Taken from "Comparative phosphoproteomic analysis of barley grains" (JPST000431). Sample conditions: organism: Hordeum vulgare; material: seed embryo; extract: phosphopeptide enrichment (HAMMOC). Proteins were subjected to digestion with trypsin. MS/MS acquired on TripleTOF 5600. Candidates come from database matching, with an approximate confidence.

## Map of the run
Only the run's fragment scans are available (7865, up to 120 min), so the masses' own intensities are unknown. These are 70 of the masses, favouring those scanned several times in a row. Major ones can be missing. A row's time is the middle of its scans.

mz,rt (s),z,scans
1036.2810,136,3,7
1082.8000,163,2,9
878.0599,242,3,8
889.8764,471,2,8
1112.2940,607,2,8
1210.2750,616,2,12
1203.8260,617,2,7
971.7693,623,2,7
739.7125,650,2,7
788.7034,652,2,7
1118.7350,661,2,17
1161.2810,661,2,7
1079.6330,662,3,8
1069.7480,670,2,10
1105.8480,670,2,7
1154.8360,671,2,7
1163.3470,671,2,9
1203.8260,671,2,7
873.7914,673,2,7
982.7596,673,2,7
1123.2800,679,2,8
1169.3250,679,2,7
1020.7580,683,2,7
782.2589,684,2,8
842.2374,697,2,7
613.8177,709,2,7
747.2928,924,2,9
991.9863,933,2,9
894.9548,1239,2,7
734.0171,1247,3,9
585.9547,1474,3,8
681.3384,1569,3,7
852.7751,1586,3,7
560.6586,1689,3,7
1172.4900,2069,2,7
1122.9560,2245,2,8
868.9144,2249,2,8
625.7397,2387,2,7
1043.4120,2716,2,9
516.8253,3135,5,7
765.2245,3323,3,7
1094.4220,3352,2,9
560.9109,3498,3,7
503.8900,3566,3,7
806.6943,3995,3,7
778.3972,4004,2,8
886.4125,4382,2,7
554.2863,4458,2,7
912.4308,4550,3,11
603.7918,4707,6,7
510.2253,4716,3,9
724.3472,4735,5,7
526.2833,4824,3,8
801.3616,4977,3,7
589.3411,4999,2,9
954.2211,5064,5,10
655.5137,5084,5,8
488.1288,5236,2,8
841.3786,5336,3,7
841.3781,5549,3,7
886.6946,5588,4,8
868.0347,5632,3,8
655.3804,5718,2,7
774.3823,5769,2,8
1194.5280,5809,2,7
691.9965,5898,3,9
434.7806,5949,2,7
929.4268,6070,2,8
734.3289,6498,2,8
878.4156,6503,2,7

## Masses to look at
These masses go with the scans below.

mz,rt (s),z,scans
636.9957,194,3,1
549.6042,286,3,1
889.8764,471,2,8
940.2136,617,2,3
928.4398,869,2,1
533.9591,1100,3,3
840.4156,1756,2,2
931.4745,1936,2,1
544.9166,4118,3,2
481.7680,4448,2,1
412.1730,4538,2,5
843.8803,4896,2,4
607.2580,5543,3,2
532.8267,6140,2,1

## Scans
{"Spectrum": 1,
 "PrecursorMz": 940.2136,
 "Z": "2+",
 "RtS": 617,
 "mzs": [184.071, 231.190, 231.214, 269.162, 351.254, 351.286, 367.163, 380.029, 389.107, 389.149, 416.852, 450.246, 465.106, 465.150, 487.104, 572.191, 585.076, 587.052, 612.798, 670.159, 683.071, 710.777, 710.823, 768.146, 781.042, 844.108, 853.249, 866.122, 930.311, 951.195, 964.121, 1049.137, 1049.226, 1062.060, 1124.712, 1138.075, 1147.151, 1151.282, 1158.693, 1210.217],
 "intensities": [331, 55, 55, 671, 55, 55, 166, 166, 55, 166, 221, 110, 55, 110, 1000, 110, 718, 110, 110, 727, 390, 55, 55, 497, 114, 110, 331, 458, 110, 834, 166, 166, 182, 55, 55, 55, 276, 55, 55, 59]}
Rank 1: no peptide assigned

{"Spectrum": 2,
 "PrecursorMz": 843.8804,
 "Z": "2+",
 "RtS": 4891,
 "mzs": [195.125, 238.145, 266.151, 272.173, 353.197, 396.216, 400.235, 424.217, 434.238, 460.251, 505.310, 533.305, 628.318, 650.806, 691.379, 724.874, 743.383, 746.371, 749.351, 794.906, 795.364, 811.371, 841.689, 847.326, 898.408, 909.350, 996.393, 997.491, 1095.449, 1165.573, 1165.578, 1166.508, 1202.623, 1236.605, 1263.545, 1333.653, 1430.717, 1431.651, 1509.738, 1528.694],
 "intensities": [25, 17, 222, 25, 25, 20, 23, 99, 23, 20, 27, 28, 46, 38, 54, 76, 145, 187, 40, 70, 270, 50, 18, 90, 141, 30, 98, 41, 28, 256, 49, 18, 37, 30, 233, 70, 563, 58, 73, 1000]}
Rank 1: SAPPAPAVSGGS[Phospho]GGGGGAPR
How sure: 95%
Fragment matches: 266.151 is APP internal; 272.173 is y2; 400.235 is y4; 424.217 is b5; 434.238 is PPAPA internal; 628.318 is y8; 691.379 is b8; 794.906 is parent-H3PO4²⁺; 811.371 is y11-H3PO4; 898.408 is y12-H3PO4; 909.350 is y11; 996.393 is y12; 997.491 is y13-H3PO4; 1095.449 is y13; 1165.573 is y15-H3PO4; 1166.508 is y14; 1236.605 is y16-H3PO4; 1263.545 is y15; 1333.653 is y17-H3PO4; 1430.717 is y18-H3PO4; 1431.651 is y17; 1528.694 is y18

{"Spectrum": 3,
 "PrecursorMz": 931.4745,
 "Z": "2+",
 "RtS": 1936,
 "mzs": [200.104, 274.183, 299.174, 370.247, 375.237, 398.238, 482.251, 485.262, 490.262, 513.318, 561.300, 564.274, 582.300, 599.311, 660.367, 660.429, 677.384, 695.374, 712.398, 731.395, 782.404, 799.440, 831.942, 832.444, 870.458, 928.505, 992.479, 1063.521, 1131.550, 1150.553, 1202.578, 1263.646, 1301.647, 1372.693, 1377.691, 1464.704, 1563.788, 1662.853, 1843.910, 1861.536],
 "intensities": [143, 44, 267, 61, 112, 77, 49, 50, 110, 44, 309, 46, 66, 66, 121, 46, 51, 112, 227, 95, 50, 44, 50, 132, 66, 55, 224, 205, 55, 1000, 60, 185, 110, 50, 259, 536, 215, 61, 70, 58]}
Rank 1: AQVVSNISAC[Carbamidomethyl]TAVADTVR
How sure: 99%
Fragment matches: 200.104 is b2; 274.183 is y2; 299.174 is b3; 370.247 is a4; 375.237 is y3; 398.238 is b4; 485.262 is b5; 490.262 is y4; 561.300 is y5; 599.311 is b6; 660.367 is y6; 695.374 is b7-NH3; 712.398 is b7; 731.395 is y7; 782.404 is y15²⁺; 799.440 is b8; 831.942 is y16²⁺; 832.444 is y8; 870.458 is b9; 992.479 is y9; 1063.521 is y10; 1131.550 is b11; 1150.553 is y11; 1202.578 is b12; 1263.646 is y12; 1301.647 is b13; 1372.693 is b14; 1377.691 is y13; 1464.704 is y14; 1563.788 is y15; 1662.853 is y16

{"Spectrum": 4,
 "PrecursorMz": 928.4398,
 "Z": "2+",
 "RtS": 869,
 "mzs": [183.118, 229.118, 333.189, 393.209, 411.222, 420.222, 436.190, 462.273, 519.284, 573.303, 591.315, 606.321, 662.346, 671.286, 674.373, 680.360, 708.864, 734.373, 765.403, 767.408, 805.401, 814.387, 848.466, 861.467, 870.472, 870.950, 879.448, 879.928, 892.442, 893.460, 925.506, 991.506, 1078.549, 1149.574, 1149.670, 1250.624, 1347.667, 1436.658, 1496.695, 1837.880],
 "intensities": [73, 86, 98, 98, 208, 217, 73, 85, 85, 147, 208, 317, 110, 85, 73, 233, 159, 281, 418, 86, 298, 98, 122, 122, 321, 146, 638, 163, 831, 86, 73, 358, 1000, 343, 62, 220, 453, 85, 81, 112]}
Rank 1: EVLS[Phospho]PTASVSAQSVSSAR
How sure: 99%
Fragment matches: 229.118 is b2; 333.189 is y3; 411.222 is b4-H3PO4; 420.222 is y4; 519.284 is y5; 606.321 is y6; 680.360 is b7-H3PO4; 708.864 is y15-H3PO4²⁺; 734.373 is y7; 765.403 is y16-H3PO4²⁺; 767.408 is b8-H3PO4; 805.401 is y8; 814.387 is y16²⁺; 879.448 is parent-H3PO4²⁺; 892.442 is y9; 991.506 is y10; 1078.549 is y11; 1149.574 is y12; 1250.624 is y13; 1347.667 is y14; 1436.658 is b14; 1496.695 is y15-H2O

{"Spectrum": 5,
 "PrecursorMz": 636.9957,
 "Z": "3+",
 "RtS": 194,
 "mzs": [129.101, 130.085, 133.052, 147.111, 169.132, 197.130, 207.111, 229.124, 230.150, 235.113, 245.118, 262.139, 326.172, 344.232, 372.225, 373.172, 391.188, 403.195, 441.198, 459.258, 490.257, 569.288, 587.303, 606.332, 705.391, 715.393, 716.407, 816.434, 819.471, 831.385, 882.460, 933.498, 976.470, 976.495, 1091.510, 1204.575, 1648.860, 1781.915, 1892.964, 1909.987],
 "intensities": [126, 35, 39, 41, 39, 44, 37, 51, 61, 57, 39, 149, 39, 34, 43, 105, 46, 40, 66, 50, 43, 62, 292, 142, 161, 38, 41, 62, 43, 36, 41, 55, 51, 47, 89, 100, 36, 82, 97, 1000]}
Rank 1: KGSVSFVIDC[Carbamidomethyl]TKPVEDK
How sure: 99%
Fragment matches: 129.101 is y1-H2O; 130.085 is y1-NH3; 147.111 is y1; 230.150 is TK internal; 262.139 is y2; 326.172 is PVE internal; 372.225 is b4; 373.172 is y3-H2O; 391.188 is y3; 441.198 is PVED internal; 459.258 is b5; 490.257 is y4; 569.288 is y5-H2O; 587.303 is y5; 606.332 is b6; 705.391 is b7; 715.393 is y6; 816.434 is y7; 933.498 is b9; 976.470 is y8; 1091.510 is y9; 1204.575 is y10

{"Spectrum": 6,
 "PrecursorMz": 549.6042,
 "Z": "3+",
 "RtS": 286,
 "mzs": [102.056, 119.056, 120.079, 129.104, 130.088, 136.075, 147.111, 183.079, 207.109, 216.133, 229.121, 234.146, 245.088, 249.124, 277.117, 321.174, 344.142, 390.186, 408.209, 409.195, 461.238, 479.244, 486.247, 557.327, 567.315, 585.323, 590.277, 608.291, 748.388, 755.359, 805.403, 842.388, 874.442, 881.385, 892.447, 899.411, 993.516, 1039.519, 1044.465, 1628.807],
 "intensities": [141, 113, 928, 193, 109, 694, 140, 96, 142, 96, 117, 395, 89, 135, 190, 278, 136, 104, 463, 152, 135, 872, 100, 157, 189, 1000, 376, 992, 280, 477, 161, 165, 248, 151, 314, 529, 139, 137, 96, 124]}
Rank 1: KLDEVYGSFEASSSK
How sure: 99%
Fragment matches: 102.056 is imm E; 120.079 is imm F; 130.088 is y1-NH3; 136.075 is imm Y; 147.111 is y1; 216.133 is y2-H2O; 234.146 is y2; 249.124 is FE-CO internal; 277.117 is FE internal; 321.174 is y3; 408.209 is y4; 461.238 is y5-H2O; 479.244 is y5; 486.247 is b4; 557.327 is a5; 567.315 is b5-H2O; 585.323 is b5; 590.277 is y6-H2O; 608.291 is y6; 748.388 is b6; 755.359 is y7; 805.403 is b7; 842.388 is y8; 874.442 is b8-H2O; 881.385 is y9-H2O; 892.447 is b8; 899.411 is y9; 1039.519 is b9; 1044.465 is y10-H2O

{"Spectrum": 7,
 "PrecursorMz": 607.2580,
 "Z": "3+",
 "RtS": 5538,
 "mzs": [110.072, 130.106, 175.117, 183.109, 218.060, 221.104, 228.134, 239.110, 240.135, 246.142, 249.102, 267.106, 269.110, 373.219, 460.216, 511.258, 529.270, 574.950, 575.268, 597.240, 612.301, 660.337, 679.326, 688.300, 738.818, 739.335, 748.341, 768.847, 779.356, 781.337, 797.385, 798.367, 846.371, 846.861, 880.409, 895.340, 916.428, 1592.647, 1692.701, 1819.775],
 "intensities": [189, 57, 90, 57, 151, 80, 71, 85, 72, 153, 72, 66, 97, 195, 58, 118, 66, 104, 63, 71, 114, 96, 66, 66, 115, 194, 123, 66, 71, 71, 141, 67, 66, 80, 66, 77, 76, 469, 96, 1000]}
Rank 1: GAVGC[Carbamidomethyl]LEHTHMSS[Phospho]PTR
How sure: 60%
Competing matches: GAVGC[Carbamidomethyl]LEHTHMS[Phospho]SPTR (confidence 30%)
Fragment matches (first sequence): 110.072 is imm H; 175.117 is y1; 228.134 is b3; 373.219 is y3; 529.270 is y5-H3PO4; 688.300 is y11²⁺; 797.385 is y7-H3PO4; 846.371 is y14²⁺; 895.340 is y7; 1592.647 is y13

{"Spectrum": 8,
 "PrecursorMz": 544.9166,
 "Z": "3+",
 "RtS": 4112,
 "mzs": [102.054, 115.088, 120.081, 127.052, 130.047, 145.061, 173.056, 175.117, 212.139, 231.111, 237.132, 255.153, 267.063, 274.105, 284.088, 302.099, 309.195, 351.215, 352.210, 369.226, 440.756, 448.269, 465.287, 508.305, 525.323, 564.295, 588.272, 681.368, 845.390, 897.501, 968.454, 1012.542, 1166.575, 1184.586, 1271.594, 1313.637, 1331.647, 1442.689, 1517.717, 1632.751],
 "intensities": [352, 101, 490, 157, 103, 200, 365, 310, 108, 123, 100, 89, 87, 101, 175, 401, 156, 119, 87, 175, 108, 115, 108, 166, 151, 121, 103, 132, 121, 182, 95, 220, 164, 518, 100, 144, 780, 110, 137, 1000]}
Rank 1: DGEFGDDSERPPRR
How sure: 99%
Fragment matches: 102.054 is imm E; 120.081 is imm F; 145.061 is a2; 173.056 is b2; 175.117 is y1; 274.105 is a3; 284.088 is b3-H2O; 302.099 is b3; 351.215 is RPP internal; 508.305 is y4-NH3; 525.323 is y4; 897.501 is y7; 1012.542 is y8; 1166.575 is y10-H2O; 1184.586 is y10; 1313.637 is y11-H2O; 1331.647 is y11; 1442.689 is y12-H2O; 1517.717 is y13

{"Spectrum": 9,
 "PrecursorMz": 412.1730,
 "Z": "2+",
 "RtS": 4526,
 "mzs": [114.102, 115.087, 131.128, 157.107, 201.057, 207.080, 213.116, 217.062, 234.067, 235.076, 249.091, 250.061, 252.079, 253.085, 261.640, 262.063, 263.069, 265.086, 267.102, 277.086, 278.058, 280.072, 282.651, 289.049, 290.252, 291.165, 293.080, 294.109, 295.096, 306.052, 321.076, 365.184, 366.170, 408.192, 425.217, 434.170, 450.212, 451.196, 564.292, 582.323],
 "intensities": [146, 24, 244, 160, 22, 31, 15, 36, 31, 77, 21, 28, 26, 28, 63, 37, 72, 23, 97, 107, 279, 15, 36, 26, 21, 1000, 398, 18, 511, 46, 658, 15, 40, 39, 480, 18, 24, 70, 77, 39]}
Rank 1: no reliable match

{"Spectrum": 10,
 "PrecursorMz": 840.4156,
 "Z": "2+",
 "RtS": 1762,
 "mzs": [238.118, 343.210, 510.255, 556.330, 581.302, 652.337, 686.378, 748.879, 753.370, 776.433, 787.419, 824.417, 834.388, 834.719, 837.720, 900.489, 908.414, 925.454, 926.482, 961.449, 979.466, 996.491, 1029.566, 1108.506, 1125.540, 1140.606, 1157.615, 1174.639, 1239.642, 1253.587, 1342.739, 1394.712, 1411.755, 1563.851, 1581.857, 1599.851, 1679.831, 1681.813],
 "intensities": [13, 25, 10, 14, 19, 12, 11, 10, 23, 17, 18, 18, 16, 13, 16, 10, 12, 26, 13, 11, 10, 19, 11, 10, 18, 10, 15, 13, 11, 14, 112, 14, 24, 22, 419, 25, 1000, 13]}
Rank 1: LGS[Phospho]PAQELTFGRPAR
How sure: 90%
Fragment matches: 343.210 is y3; 556.330 is y5; 686.378 is y6-NH3; 753.370 is b14²⁺; 787.419 is y7-NH3; 900.489 is y8-NH3; 1029.566 is y9-NH3; 1157.615 is y10-NH3; 1174.639 is y10; 1239.642 is b12-H3PO4; 1342.739 is y12; 1411.755 is y13-H3PO4; 1679.831 is parent

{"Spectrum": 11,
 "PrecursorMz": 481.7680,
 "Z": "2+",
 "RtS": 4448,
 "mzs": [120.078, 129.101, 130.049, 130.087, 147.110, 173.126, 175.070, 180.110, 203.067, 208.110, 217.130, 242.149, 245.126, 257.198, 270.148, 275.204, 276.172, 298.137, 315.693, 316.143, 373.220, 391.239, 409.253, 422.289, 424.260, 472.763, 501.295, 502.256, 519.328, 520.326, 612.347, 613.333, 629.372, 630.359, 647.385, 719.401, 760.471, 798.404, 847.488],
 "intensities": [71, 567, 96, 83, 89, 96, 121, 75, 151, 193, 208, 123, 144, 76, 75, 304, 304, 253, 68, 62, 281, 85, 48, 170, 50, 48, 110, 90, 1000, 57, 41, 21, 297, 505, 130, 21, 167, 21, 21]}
Rank 1: DSLQPFKK
How sure: 99%
Fragment matches: 120.078 is imm F; 129.101 is y1-H2O; 130.087 is y1-NH3; 147.110 is y1; 175.070 is a2; 203.067 is b2; 242.149 is LQ internal; 245.126 is PF internal; 257.198 is y2-H2O; 275.204 is y2; 276.172 is FK internal; 298.137 is b3-H2O; 373.220 is PFK internal; 424.260 is y7²⁺; 472.763 is parent-H2O²⁺; 519.328 is y4; 630.359 is y5-NH3; 647.385 is y5; 760.471 is y6; 798.404 is b7-H2O; 847.488 is y7

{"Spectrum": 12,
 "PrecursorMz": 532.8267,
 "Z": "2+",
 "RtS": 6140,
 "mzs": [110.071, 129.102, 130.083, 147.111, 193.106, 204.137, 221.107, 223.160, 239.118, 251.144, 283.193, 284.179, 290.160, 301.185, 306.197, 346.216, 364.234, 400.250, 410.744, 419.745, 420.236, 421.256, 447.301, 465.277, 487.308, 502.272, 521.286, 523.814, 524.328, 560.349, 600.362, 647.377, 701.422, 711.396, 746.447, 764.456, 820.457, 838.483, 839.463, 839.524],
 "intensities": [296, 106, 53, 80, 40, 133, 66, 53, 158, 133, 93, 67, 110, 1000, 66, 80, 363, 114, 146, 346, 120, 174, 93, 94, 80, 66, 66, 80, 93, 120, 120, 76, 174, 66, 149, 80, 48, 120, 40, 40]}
Rank 1: ILHTISVPGK
How sure: 99%
Fragment matches: 110.071 is imm H; 129.102 is y1-H2O; 147.111 is y1; 204.137 is y2; 301.185 is y3; 346.216 is b3-H2O; 364.234 is b3; 400.250 is y4; 410.744 is y8-H2O²⁺; 419.745 is y8²⁺; 465.277 is b4; 523.814 is parent-H2O²⁺; 560.349 is b5-H2O; 600.362 is y6; 647.377 is b6-H2O; 701.422 is y7; 746.447 is b7-H2O; 764.456 is b7; 820.457 is y8-H2O; 838.483 is y8

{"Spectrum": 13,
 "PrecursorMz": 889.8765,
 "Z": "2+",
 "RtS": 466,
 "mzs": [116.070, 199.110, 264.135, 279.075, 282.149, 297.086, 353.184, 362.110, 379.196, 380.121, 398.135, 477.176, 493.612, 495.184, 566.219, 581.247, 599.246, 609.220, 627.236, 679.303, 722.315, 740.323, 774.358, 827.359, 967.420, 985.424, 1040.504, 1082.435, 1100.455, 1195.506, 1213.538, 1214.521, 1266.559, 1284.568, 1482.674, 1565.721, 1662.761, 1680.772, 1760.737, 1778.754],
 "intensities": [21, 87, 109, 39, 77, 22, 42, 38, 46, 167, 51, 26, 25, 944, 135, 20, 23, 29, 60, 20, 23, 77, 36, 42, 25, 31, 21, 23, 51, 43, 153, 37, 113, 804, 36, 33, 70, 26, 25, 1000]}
Rank 1: EDASSHISGTDLAPTT[Phospho]P
How sure: 99%
Fragment matches: 116.070 is y1; 199.110 is y2-H3PO4; 279.075 is y2-H2O; 297.086 is y2; 380.121 is y3-H2O; 398.135 is y3; 477.176 is y4-H2O; 495.184 is y4; 566.219 is y5; 599.246 is a6; 609.220 is b6-H2O; 627.236 is b6; 679.303 is y6; 722.315 is b7-H2O; 740.323 is b7; 827.359 is b8; 967.420 is b10-H2O; 985.424 is b10; 1082.435 is b11-H2O; 1100.455 is b11; 1195.506 is b12-H2O; 1213.538 is b12; 1266.559 is b13-H2O; 1284.568 is b13; 1482.674 is b15; 1565.721 is b16-H3PO4; 1778.754 is parent

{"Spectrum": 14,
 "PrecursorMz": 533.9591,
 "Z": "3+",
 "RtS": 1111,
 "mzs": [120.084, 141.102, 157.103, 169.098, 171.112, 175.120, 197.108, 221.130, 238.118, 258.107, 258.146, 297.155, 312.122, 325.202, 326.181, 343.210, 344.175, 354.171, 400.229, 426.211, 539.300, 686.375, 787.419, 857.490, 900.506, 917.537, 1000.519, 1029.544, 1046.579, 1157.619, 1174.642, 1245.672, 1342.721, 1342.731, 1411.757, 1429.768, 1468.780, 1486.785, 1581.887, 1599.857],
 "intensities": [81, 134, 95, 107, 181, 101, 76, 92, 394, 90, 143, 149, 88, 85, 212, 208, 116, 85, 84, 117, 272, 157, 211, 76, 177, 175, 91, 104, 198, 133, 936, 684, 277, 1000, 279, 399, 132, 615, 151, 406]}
Against scan 10, the neutral mass is about 79.96 Da lighter. Shared peaks include scan 10's y3, y10 and y12.
Rank 1: LGSPAQELTFGRPAR
How sure: 99%
Fragment matches: 141.102 is PA-CO internal; 169.098 is PA internal; 171.112 is b2; 175.120 is y1; 258.107 is QE internal; 258.146 is b3; 297.155 is PAQ internal; 325.202 is y3-H2O; 326.181 is y3-NH3; 343.210 is y3; 539.300 is y5-NH3; 686.375 is y6-NH3; 787.419 is y7-NH3; 900.506 is y8-NH3; 917.537 is y8; 1029.544 is y9-NH3; 1046.579 is y9; 1157.619 is y10-NH3; 1174.642 is y10; 1245.672 is y11; 1342.721 is y12; 1411.757 is y13-H2O; 1429.768 is y13; 1468.780 is y14-H2O; 1486.785 is y14

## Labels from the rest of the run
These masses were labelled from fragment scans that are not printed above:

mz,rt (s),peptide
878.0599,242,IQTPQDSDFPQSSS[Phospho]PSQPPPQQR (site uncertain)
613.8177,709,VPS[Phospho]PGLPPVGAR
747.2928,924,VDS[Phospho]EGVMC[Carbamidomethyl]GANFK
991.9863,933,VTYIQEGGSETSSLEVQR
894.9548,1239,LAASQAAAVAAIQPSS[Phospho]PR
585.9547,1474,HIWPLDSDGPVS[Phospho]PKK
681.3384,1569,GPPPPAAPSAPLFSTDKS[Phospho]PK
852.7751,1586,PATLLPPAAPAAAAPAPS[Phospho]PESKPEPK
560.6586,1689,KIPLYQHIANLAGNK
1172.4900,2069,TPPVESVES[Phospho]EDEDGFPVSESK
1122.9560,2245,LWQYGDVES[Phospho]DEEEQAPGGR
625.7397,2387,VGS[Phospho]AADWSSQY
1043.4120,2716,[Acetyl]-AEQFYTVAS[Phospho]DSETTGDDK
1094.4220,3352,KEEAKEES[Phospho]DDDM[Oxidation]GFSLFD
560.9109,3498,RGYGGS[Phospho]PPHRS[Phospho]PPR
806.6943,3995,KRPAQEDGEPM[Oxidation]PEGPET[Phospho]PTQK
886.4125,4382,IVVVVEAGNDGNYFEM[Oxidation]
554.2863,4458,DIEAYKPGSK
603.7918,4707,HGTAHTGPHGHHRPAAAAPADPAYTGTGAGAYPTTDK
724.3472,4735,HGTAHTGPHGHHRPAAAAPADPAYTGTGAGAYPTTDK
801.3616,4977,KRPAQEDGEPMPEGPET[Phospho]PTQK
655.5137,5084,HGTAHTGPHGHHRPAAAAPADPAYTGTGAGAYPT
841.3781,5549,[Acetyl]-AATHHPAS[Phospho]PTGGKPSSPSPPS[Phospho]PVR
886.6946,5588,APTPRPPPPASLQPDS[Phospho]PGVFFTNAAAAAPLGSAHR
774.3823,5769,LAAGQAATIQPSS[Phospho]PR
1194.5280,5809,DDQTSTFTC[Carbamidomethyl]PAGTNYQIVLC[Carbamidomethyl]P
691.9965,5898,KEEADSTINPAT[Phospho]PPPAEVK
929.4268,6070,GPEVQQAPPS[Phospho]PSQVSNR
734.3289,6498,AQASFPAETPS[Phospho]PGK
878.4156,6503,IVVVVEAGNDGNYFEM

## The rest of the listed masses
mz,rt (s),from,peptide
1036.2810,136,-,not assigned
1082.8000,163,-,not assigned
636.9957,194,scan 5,KGSVSFVIDC[Carbamidomethyl]TKPVEDK
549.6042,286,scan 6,KLDEVYGSFEASSSK
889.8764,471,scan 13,EDASSHISGTDLAPTT[Phospho]P
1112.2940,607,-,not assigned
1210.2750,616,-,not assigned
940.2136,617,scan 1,not assigned
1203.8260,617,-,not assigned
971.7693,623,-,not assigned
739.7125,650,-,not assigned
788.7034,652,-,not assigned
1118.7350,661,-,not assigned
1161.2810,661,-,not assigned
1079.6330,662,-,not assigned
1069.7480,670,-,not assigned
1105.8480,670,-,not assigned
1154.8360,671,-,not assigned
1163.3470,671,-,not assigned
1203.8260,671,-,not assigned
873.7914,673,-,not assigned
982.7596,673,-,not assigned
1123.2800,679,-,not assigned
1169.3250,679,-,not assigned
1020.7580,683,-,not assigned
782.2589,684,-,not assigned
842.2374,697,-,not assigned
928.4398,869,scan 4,EVLS[Phospho]PTASVSAQSVSSAR
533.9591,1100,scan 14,LGSPAQELTFGRPAR
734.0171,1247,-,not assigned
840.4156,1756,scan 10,LGS[Phospho]PAQELTFGRPAR
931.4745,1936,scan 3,AQVVSNISAC[Carbamidomethyl]TAVADTVR
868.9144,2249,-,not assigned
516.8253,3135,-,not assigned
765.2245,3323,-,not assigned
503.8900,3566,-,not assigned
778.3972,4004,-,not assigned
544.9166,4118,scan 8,DGEFGDDSERPPRR
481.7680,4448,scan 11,DSLQPFKK
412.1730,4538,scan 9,not assigned
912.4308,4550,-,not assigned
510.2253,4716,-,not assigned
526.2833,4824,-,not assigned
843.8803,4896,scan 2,SAPPAPAVSGGS[Phospho]GGGGGAPR
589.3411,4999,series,"likely an ethoxylated polymer, one of a series with steps of C2H4O"
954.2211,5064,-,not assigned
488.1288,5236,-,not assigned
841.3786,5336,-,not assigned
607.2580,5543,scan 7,GAVGC[Carbamidomethyl]LEHTHMSS[Phospho]PTR (site uncertain)
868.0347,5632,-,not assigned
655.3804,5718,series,"likely an ethoxylated polymer, one of a series with steps of C2H4O"
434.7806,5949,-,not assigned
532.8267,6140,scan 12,ILHTISVPGK